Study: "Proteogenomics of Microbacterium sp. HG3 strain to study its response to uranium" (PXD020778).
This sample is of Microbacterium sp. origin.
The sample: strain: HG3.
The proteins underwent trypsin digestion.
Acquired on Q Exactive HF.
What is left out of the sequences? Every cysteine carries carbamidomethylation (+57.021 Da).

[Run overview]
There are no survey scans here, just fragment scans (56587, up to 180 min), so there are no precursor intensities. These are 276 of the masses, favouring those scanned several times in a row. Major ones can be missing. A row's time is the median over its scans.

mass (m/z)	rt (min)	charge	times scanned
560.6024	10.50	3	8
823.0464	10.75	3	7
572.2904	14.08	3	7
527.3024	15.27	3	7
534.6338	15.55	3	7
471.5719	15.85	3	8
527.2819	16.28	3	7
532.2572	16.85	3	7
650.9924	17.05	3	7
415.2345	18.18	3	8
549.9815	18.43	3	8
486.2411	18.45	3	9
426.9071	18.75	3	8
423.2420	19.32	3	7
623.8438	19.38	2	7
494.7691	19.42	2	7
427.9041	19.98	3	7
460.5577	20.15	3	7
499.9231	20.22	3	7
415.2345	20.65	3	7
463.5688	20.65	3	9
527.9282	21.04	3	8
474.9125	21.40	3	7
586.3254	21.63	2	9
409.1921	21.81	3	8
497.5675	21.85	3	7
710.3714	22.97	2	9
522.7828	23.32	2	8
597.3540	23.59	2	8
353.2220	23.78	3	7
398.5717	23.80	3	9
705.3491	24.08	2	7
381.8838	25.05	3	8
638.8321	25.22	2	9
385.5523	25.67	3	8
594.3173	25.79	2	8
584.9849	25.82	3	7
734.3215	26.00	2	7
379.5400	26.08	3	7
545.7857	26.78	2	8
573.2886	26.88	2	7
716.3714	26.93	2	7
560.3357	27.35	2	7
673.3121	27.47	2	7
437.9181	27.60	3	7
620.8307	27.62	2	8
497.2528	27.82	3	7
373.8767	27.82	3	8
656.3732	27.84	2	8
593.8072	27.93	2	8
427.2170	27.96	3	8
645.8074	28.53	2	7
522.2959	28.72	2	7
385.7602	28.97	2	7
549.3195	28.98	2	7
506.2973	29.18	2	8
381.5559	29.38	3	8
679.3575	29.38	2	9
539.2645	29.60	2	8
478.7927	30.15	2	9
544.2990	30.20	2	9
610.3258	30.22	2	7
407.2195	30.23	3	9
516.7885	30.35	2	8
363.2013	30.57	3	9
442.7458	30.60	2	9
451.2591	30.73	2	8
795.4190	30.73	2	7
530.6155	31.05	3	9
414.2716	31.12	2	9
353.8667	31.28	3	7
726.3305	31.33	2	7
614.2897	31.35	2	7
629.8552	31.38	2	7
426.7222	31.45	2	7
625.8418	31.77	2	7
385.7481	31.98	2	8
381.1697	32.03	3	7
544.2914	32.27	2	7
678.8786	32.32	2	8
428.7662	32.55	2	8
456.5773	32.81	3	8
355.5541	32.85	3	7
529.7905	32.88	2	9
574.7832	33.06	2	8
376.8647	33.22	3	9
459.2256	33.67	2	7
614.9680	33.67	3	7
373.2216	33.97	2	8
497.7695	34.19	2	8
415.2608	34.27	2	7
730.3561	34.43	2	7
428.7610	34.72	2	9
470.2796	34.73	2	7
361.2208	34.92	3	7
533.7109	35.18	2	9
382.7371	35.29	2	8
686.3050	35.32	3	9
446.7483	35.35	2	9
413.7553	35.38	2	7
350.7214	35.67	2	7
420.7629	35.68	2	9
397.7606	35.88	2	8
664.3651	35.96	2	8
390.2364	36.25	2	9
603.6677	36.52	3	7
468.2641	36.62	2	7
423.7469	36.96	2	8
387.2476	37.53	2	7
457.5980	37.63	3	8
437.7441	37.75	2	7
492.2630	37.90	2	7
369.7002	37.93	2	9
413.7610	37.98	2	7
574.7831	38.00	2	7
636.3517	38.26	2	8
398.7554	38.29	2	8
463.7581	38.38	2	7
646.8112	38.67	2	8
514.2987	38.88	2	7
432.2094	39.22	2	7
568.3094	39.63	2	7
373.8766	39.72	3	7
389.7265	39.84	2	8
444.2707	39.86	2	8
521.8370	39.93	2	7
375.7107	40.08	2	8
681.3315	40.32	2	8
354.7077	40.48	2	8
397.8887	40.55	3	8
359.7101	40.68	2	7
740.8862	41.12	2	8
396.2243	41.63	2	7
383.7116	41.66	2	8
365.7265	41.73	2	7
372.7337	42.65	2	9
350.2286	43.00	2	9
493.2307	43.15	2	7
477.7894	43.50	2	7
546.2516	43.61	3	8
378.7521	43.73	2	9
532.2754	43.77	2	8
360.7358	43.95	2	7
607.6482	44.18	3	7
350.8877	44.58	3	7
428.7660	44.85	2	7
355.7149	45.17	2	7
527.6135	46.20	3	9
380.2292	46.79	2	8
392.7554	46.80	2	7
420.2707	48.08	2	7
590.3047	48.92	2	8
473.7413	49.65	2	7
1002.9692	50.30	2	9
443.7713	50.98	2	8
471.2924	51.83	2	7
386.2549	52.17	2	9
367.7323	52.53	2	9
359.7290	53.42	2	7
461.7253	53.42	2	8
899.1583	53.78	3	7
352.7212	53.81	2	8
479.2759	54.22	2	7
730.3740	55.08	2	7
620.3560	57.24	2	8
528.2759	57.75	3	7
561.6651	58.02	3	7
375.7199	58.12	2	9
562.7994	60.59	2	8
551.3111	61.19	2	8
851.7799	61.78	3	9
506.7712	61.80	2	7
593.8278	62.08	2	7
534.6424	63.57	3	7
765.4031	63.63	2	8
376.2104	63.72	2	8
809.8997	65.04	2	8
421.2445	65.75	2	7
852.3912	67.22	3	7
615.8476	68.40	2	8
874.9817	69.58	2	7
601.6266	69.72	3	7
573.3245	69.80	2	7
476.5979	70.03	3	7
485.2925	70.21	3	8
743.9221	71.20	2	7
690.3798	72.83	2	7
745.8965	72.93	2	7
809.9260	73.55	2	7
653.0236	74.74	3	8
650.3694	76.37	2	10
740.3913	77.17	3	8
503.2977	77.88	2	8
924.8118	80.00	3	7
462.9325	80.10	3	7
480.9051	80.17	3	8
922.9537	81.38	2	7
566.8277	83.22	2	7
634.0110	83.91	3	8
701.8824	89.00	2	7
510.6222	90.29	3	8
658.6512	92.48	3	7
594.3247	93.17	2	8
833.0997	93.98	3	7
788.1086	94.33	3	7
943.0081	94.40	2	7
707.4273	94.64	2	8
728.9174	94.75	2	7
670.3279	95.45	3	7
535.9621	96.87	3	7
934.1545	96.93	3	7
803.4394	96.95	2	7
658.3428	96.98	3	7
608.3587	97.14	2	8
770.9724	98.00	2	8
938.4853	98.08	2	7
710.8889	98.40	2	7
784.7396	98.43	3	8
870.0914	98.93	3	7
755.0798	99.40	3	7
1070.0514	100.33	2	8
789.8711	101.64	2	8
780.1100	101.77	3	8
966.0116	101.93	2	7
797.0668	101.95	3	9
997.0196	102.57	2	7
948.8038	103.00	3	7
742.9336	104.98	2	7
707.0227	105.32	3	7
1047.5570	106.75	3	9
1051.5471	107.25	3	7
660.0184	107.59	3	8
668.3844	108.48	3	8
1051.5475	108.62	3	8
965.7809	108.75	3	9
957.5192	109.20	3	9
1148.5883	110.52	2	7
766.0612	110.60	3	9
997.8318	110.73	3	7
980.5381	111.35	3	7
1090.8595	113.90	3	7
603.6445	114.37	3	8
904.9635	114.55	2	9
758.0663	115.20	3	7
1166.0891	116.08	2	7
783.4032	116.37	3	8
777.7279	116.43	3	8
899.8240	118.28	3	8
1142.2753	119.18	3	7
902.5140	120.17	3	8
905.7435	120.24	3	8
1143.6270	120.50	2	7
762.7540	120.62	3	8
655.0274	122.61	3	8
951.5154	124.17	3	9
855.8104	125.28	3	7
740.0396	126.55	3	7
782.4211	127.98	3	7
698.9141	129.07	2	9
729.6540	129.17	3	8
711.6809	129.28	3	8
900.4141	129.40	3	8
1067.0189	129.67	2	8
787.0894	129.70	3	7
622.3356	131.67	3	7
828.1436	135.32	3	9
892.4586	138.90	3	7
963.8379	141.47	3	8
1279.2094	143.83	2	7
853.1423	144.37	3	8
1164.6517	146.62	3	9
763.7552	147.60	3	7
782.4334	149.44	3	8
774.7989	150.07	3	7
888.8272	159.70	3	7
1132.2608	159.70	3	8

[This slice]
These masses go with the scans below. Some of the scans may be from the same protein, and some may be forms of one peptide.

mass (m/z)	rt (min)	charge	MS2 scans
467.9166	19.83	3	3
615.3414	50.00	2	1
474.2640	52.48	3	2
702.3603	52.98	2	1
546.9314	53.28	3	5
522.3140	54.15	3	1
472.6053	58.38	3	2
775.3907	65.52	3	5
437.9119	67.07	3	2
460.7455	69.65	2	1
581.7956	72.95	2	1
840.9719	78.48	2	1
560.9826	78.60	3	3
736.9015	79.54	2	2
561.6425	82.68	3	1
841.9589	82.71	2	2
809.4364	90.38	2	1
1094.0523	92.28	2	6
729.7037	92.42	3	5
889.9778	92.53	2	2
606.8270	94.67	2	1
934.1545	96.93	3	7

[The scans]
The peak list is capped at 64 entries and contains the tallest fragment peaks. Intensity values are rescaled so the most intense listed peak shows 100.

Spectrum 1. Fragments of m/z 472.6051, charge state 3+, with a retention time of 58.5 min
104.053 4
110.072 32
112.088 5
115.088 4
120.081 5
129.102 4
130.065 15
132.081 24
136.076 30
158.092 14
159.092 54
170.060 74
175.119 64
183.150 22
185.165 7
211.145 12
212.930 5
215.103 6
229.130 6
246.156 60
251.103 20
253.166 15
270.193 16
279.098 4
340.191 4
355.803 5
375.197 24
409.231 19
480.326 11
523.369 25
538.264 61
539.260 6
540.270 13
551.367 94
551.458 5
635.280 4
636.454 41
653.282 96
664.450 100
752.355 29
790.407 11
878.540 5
Ion assignments:
175.119  y1
246.156  y2
375.197  y3
538.264  y4
653.282  y5
752.355  y6
270.193  b2
480.326  b4
551.367  b5
664.450  b6
878.540  b8
158.092  y1-NH3
229.130  y2-NH3
635.280  y5-H2O
253.166  b2-NH3
523.369  a5
636.454  a6
183.150  internal PL-CO
211.145  internal PL
215.103  internal VD
251.103  internal DY-CO
279.098  internal DY
112.088  immonium R-NH3
136.076  immonium Y
Putative IDs:
* IRPLALVDYEAR: confident

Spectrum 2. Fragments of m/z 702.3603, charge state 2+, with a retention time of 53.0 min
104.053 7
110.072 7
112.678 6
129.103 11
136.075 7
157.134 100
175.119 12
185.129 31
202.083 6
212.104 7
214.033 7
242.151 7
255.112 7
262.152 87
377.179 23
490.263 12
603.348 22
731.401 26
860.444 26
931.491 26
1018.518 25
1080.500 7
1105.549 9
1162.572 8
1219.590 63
Ion assignments:
175.119  y1
262.152  y2
377.179  y3
490.263  y4
603.348  y5
731.401  y6
860.444  y7
931.491  y8
1018.518  y9
1105.549  y10
1162.572  y11
1219.590  y12
185.129  b2
242.151  b3
157.134  a2
202.083  internal GGS
Putative IDs:
* ALGGSSAEQLLDSR: confident

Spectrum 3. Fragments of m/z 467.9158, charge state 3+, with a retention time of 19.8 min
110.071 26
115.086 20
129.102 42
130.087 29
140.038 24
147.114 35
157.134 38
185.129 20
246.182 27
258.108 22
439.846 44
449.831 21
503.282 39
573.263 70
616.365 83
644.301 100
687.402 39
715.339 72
Ion assignments:
147.114  y1
246.182  y2
503.282  y4
616.365  y5
687.402  y6
573.263  b5
644.301  b6
715.339  b7
129.102  y1-H2O
130.087  y1-NH3
157.134  internal AI-CO
185.129  internal AI
258.108  internal EQ
Putative IDs:
* ERSAEAAAIEQVK: confident

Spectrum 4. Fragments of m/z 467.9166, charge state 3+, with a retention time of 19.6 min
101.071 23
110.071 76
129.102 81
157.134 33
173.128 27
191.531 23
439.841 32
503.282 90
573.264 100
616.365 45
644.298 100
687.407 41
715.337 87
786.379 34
The same precursor as scan 3 and at about the same time. Shared peaks include that scan's b5, b6, b7, y4, y5 and y6.
Ion assignments:
503.282  y4
616.365  y5
687.407  y6
573.264  b5
644.298  b6
715.337  b7
786.379  b8
129.102  y1-H2O
101.071  immonium Q
Putative IDs:
* ERSAEAAAIEQVK: probable

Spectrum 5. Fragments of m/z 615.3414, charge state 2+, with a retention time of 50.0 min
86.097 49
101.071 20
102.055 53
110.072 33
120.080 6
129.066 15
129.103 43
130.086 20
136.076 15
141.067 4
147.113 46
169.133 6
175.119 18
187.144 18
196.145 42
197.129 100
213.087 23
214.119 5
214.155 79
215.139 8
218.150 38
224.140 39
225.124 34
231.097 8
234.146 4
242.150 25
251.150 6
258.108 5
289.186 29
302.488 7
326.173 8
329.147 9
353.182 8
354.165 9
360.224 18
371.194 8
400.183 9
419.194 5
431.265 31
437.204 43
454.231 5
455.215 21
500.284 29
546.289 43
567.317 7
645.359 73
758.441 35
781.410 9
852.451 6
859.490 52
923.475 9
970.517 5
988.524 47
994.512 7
Ion assignments:
147.113  y1
218.150  y2
289.186  y3
360.224  y4
431.265  y5
546.289  y6
645.359  y7
758.441  y8
859.490  y9
988.524  y10
242.150  b2
371.194  b3
129.103  y1-H2O
130.086  y1-NH3
970.517  y10-H2O
224.140  b2-H2O
225.124  b2-NH3
353.182  b3-H2O
354.165  b3-NH3
454.231  b4-H2O
455.215  b4-NH3
567.317  b5-H2O
781.410  b7-H2O
852.451  b8-H2O
923.475  b9-H2O
994.512  b10-H2O
101.071  a1
214.155  a2
187.144  internal TL-CO
197.129  internal TL-H2O
213.087  internal ET-H2O
214.119  internal AAA
215.139  internal TL
231.097  internal ET
258.108  internal DAA
329.147  internal DAAA
86.097  immonium L/I
102.055  immonium E
Putative IDs:
* QLETLVDAAAAK: confident

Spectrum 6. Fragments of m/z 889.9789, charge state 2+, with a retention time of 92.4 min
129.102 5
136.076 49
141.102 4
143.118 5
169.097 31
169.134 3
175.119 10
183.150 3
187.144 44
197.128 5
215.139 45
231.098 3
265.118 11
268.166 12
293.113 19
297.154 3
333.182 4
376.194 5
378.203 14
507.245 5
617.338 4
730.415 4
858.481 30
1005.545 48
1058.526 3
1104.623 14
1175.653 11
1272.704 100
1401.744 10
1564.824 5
Ion assignments:
175.119  y1
376.194  y3
617.338  y5
730.415  y6
858.481  y8
1005.545  y9
1104.623  y10
1175.653  y11
1272.704  y12
1401.744  y13
1564.824  y14
215.139  b2
378.203  b3
507.245  b4
197.128  b2-H2O
187.144  a2
141.102  internal PA-CO
169.097  internal PA
265.118  internal YE-CO
268.166  internal PAV
293.113  internal YE
136.076  immonium Y
Putative IDs:
* TLYEPAVFGALQLSNR: confident

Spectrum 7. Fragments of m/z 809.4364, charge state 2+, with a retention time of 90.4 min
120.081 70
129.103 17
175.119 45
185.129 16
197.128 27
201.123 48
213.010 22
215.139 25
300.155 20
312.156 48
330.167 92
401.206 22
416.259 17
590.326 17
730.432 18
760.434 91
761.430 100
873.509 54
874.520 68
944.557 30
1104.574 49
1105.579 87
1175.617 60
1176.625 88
Ion assignments:
175.119  y1
590.326  y5
760.434  y7
873.509  y8
944.557  y9
1104.574  y10
1175.617  y11
215.139  b2
330.167  b3
197.128  b2-H2O
312.156  b3-H2O
185.129  internal IA
201.123  internal LS
300.155  internal DIA
401.206  internal TDIA
1176.625  y11+i
Putative IDs:
* LTDIACALGLSQLSR: confident

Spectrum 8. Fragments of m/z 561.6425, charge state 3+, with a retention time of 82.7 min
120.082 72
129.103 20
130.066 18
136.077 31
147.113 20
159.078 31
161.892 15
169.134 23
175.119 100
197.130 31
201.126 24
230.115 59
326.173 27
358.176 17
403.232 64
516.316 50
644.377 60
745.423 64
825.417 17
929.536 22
Ion assignments:
175.119  y1
403.232  y3
516.316  y4
644.377  y5
745.423  y6
929.536  y8
159.078  b2
230.115  b3
358.176  b4
825.417  b9
169.134  internal PV-CO
197.130  internal PV
326.173  internal PVE
Putative IDs:
* TGAQPVEAALTQIVER: confident

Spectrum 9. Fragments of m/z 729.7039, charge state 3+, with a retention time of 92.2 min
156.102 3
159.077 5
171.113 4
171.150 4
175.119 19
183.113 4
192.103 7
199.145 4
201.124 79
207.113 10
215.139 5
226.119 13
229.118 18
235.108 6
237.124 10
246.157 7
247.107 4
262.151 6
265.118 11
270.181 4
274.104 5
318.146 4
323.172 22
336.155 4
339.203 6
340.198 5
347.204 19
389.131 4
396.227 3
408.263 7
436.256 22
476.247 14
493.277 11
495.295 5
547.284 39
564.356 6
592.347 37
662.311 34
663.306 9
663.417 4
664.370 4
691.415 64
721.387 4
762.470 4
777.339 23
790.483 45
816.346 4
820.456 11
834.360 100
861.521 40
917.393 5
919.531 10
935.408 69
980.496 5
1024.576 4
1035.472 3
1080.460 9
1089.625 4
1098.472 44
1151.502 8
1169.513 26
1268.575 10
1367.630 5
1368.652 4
Ion assignments:
175.119  y1
246.157  y2
347.204  y3
476.247  y4
547.284  y5
662.311  y6
777.339  y7
834.360  y8
935.408  y9
1098.472  y10
1169.513  y11
1268.575  y12
229.118  b2
664.370  b6
721.387  b7
820.456  b8
919.531  b9
1089.625  b11
816.346  y8-H2O
917.393  y9-H2O
1080.460  y10-H2O
1151.502  y11-H2O
201.124  a2
159.077  internal TG
171.113  internal IG
171.150  internal VV-CO
199.145  internal VV
207.113  internal AY-CO
226.119  internal PQ
235.108  internal AY
237.124  internal YT-CO
247.107  internal YT-H2O
265.118  internal YT
270.181  internal IGV
274.104  internal TGD
318.146  internal AYT-H2O
323.172  internal PPQ
336.155  internal AYT
339.203  internal PQI
389.131  internal TGDD
396.227  internal PQIG
436.256  internal LPPQ
493.277  internal PPQIG
495.295  internal PQIGV
592.347  internal PPQIGV
Putative IDs:
* DLPPQIGVVVAYTGDDAETAR: confident

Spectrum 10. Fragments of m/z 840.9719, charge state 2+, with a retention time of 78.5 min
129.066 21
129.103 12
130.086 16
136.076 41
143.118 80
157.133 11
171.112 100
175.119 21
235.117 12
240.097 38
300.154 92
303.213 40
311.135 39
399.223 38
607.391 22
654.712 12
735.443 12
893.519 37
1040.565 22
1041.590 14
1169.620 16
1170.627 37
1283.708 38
Ion assignments:
607.391  y5
735.443  y7
893.519  y9
1169.620  y11
171.112  b2
300.154  b3
399.223  b4
129.103  y1-H2O
130.086  y1-NH3
143.118  a2
129.066  internal AG
235.117  internal PH
Putative IDs:
* GLEVIEFSAGAPHLLK: probable

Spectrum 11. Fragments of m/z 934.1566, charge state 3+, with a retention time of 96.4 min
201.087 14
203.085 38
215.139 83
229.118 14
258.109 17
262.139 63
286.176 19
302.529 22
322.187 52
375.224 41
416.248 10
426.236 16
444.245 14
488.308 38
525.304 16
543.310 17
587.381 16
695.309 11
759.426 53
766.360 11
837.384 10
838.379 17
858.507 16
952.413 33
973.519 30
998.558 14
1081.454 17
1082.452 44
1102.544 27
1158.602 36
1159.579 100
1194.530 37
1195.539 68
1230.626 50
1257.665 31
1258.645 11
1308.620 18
Ion assignments:
262.139  y2
375.224  y3
488.308  y4
587.381  y5
759.426  y7
973.519  y9
1159.579  y11
1230.626  y12
215.139  b2
286.176  b3
444.245  b5
543.310  b6
1158.602  b12
1257.665  b13
426.236  b5-H2O
525.304  b6-H2O
416.248  a5
201.087  internal AE
229.118  internal EV
258.109  internal EAG
Putative IDs:
* TLASAVVDSKGEVLAEAGEDVGDVLIDK: confident
Likely co-fragmented peptide: AMVEQILEDAASNGDFR, 2+, precursor 933.43. Ions: b2 203.085, y2 322.187, y6 695.309, y8 837.384, y9 952.413, y10 1081.454, y11 1194.530

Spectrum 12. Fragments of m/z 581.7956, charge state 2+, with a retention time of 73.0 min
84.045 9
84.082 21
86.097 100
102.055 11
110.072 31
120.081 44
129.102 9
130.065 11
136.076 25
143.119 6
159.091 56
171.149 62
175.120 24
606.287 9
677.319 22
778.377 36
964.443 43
Ion assignments:
175.120  y1
606.287  y5
677.319  y6
778.377  y7
964.443  y8
171.149  a2
159.091  immonium W
Putative IDs:
* VVWTAMGGWR: confident

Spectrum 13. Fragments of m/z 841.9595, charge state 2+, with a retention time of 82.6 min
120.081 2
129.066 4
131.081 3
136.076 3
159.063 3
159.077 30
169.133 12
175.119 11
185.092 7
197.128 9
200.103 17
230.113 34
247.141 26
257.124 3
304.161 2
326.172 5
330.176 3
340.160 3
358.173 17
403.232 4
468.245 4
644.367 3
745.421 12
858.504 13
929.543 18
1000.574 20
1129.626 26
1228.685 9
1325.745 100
Same neutral mass as scan 8, at another charge and at about the same time. Shared peaks include that scan's b2, b3, b4, y1, y3, y5, y6 and y8.
Ion assignments:
175.119  y1
304.161  y2
403.232  y3
644.367  y5
745.421  y6
858.504  y7
929.543  y8
1000.574  y9
1129.626  y10
1228.685  y11
1325.745  y12
159.077  b2
230.113  b3
358.173  b4
340.160  b4-H2O
131.081  a2
330.176  a4
129.066  internal GA
169.133  internal PV-CO
197.128  internal PV
200.103  internal AQ
257.124  internal GAQ
326.172  internal PVE
468.245  internal PVEAA
Putative IDs:
* TGAQPVEAALTQIVER: confident

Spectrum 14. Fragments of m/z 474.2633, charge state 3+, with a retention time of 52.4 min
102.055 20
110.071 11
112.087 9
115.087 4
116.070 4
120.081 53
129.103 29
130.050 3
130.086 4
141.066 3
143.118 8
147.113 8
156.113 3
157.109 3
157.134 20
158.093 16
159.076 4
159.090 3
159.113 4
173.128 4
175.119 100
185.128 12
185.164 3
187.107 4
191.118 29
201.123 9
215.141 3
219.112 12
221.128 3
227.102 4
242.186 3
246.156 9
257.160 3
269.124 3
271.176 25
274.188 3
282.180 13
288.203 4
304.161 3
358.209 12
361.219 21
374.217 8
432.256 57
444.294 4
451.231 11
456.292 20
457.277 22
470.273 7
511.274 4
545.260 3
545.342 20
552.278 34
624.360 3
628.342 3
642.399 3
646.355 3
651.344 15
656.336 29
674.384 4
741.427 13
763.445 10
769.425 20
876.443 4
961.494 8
Ion assignments:
175.119  y1
274.188  y2
361.219  y3
432.256  y4
545.342  y5
674.384  y6
961.494  y9
219.112  b2
646.355  b6
876.443  b8
157.109  y1-H2O
158.093  y1-NH3
257.160  y2-NH3
628.342  b6-H2O
191.118  a2
141.066  internal AS-H2O
157.134  internal LA-CO
159.076  internal AS
159.113  internal SV-CO
185.128  internal LA
187.107  internal SV
242.186  internal IK
102.055  immonium E
112.087  immonium R-NH3
120.081  immonium F
Putative IDs:
* AFIKDATELASVR: confident

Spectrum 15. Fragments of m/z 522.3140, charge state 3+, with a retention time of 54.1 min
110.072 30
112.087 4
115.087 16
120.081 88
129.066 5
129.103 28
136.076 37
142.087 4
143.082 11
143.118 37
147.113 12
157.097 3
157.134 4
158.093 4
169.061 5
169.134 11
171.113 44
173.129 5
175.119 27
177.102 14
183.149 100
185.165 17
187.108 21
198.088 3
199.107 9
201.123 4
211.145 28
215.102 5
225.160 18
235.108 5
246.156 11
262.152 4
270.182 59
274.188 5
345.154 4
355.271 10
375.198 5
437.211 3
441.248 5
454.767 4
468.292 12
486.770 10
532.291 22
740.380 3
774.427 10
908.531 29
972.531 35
Ion assignments:
175.119  y1
532.291  y4
774.427  y6
972.531  y8
486.770  y8^2
171.113  b2
270.182  b3
158.093  y1-NH3
468.292  y4-CH4SO
908.531  y8-CH4SO
454.767  y8-CH4SO^2
143.118  a2
441.248  internal PTNK
112.087  immonium R-NH3
Putative IDs:
* LGVIPIPTNKPM[+15.9949]IR: probable

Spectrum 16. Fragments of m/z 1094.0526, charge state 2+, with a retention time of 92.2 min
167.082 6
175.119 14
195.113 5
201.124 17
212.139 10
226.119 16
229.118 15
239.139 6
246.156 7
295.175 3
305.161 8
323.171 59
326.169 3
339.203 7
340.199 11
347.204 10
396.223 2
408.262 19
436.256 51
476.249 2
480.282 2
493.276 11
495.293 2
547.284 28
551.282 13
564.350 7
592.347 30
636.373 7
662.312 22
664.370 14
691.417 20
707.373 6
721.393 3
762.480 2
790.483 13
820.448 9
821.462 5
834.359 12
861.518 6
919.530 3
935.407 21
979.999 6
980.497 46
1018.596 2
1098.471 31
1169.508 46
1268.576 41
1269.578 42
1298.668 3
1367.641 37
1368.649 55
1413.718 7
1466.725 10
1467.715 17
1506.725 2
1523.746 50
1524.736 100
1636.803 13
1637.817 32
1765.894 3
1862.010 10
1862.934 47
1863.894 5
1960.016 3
The same neutral mass as scan 9, at another charge and at about the same time. The peaks in common include that scan's y4, y5, y6, y8, y9, y10, y11 and y12.
Ion assignments:
175.119  y1
246.156  y2
347.204  y3
476.249  y4
547.284  y5
662.312  y6
834.359  y8
935.407  y9
1098.471  y10
1169.508  y11
1268.576  y12
1367.641  y13
1466.725  y14
1523.746  y15
1636.803  y16
979.999  y19^2
229.118  b2
326.169  b3
551.282  b5
664.370  b6
721.393  b7
820.448  b8
919.530  b9
1018.596  b10
1506.725  y15-NH3
201.124  a2
636.373  a6
323.171  internal PPQ
339.203  internal PQI
396.223  internal PQIG
436.256  internal LPPQ
493.276  internal PPQIG
495.293  internal PQIGV
592.347  internal PPQIGV
1269.578  y12+i
1368.649  y13+i
Putative IDs:
* DLPPQIGVVVAYTGDDAETAR: confident

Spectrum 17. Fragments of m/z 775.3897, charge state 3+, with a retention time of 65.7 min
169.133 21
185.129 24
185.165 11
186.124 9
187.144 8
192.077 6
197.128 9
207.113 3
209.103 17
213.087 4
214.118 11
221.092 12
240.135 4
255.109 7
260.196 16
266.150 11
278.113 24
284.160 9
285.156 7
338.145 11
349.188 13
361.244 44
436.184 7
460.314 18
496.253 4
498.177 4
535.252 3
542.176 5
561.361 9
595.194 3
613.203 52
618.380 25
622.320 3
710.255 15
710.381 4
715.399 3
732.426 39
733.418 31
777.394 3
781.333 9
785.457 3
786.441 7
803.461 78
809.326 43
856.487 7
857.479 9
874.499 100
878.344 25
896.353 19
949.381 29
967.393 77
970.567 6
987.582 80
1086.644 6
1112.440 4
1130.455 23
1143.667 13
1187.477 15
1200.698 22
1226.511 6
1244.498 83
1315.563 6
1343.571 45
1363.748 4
Ion assignments: none made
Putative IDs: unknown

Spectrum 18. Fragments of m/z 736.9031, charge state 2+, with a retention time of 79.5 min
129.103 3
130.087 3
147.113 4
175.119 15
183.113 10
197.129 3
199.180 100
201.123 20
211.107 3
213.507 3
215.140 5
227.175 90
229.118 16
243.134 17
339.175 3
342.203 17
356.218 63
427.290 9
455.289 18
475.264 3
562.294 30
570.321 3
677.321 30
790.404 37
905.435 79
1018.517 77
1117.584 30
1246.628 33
Ion assignments:
175.119  y1
475.264  y4
562.294  y5
677.321  y6
790.404  y7
905.435  y8
1018.517  y9
1117.584  y10
1246.628  y11
227.175  b2
356.218  b3
455.289  b4
199.180  a2
427.290  a4
201.123  internal EV-CO
211.107  internal EV-H2O
215.140  internal LE-CO
229.118  internal EV
243.134  internal LE
342.203  internal LEV
Putative IDs:
* LLEVLDLDSTQAR: possible
* LLEVIDLDSTQAR: possible

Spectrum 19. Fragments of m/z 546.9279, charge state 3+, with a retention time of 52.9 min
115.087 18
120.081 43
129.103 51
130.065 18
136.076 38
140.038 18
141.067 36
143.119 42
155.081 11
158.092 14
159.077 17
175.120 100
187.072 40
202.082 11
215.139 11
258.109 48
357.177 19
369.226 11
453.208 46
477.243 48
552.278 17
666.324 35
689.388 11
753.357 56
Ion assignments:
175.120  y1
453.208  y3
552.278  y4
666.324  y5
753.357  y6
187.072  b2
258.109  b3
357.177  b4
158.092  y1-NH3
159.077  a2
202.082  internal SN
215.139  internal TL
136.076  immonium Y
Putative IDs:
* ADAVADETLSNVYDR: confident

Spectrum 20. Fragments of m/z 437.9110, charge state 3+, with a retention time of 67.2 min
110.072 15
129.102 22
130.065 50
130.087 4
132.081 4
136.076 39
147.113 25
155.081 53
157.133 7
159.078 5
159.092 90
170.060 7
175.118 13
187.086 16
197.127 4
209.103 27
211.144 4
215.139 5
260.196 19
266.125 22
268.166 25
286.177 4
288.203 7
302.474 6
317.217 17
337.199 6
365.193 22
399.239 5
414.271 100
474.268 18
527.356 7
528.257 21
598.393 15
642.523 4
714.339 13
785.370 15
Ion assignments:
147.113  y1
260.196  y2
317.217  y3
414.271  y4
527.356  y5
598.393  y6
474.268  y8^2
209.103  b2
266.125  b3
365.193  b4
528.257  b5
714.339  b6
785.370  b7
129.102  y1-H2O
130.087  y1-NH3
337.199  a4
155.081  internal PG
211.144  internal LP
268.166  internal LPG
110.072  immonium H
136.076  immonium Y
159.092  immonium W
Putative IDs:
* AHGVYWALPGLK: confident

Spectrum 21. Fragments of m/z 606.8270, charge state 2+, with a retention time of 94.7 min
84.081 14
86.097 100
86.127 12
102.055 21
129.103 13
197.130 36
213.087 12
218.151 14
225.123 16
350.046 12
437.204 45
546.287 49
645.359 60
Compared with scan 5, this peptide measures about 17.03 Da lighter. Shared peaks include scan 5's y2, y6 and y7. Moved by the same mass: that scan's b2 to 225.123.
Ion assignments:
218.151  y2
546.287  y6
645.359  y7
225.123  b2
129.103  y1-H2O
437.204  b4-H2O
197.130  a2
84.081  immonium K-NH3
86.097  immonium L/I
102.055  immonium E
Putative IDs:
* [-17.0265]-QLETLVDAAAAK: probable

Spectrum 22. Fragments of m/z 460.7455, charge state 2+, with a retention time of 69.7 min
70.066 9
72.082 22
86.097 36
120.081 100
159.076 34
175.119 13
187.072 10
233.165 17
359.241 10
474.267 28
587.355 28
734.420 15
Ion assignments:
175.119  y1
359.241  y3
474.267  y4
587.355  y5
734.420  y6
187.072  b2
159.076  a2
86.097  immonium L/I
120.081  immonium F
Putative IDs:
* DAFLDLAR: confident

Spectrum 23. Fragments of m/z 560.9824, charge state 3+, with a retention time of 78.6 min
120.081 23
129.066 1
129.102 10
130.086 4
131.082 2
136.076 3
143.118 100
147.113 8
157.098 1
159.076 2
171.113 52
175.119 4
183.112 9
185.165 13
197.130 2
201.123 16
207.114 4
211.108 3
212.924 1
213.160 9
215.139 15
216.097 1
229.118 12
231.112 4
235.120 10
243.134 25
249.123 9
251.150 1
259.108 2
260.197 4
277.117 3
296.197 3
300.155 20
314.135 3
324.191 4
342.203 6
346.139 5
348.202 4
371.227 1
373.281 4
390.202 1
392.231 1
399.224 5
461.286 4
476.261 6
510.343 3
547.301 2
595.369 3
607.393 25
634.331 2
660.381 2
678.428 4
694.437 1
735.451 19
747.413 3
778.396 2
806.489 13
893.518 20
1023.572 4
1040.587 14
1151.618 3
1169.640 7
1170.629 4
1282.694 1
Same neutral mass as scan 10, at another charge and at about the same time. Shared peaks include scan 10's b2, b3, b4, y5, y7, y9 and y11.
Ion assignments:
147.113  y1
260.197  y2
373.281  y3
510.343  y4
607.393  y5
678.428  y6
735.451  y7
806.489  y8
893.518  y9
1040.587  y10
1169.640  y11
171.113  b2
300.155  b3
399.224  b4
129.102  y1-H2O
130.086  y1-NH3
1151.618  y11-H2O
143.118  a2
371.227  a4
129.066  internal AG
131.082  internal SA-CO
159.076  internal SA
185.165  internal VI-CO
201.123  internal EV-CO
211.108  internal EV-H2O
213.160  internal VI
215.139  internal LE-CO
216.097  internal SAG
229.118  internal EV
235.120  internal PH
243.134  internal LE
249.123  internal EF-CO
251.150  internal HL
259.108  internal EF-H2O
277.117  internal EF
324.191  internal LEV-H2O
342.203  internal LEV
348.202  internal PHL
390.202  internal IEF
461.286  internal PHLL
120.081  immonium F
Putative IDs:
* GLEVIEFSAGAPHLLK: confident

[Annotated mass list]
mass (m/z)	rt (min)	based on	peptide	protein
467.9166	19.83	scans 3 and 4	ERSAEAAAIEQVK	-
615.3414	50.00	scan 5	QLETLVDAAAAK	DNA-binding protein (A0ACD4B6Q7)
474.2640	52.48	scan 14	AFIKDATELASVR	-
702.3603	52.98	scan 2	ALGGSSAEQLLDSR	-
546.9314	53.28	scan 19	ADAVADETLSNVYDR	-
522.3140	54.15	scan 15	LGVIPIPTNKPM[+15.9949]IR	-
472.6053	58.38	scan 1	IRPLALVDYEAR	-
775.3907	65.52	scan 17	unassigned	-
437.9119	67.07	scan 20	AHGVYWALPGLK	Acyl-CoA thioesterase 2 (A0AAD3X4U4)
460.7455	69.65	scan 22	DAFLDLAR	-
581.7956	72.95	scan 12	VVWTAMGGWR	-
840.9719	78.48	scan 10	GLEVIEFSAGAPHLLK	-
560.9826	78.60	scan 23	GLEVIEFSAGAPHLLK	-
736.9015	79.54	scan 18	LLEVLDLDSTQAR (I or L uncertain)	Acyl-CoA thioesterase 2 (A0AAD3X4U4)
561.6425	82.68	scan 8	TGAQPVEAALTQIVER	-
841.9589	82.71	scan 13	TGAQPVEAALTQIVER	-
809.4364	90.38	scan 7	LTDIACALGLSQLSR	-
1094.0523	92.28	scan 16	DLPPQIGVVVAYTGDDAETAR	-
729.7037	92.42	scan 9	DLPPQIGVVVAYTGDDAETAR	-
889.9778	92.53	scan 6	TLYEPAVFGALQLSNR	-
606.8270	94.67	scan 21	[-17.0265]-QLETLVDAAAAK	DNA-binding protein (A0ACD4B6Q7)
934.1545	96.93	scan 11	TLASAVVDSKGEVLAEAGEDVGDVLIDK	-

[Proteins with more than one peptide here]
- Scans 18 and 20: 2 peptides of Acyl-CoA thioesterase 2 (F6W70_07915, A0AAD3X4U4, Microbacterium maritypicum). These scans cover residues 14-26 and 221-232 of its 296 residues.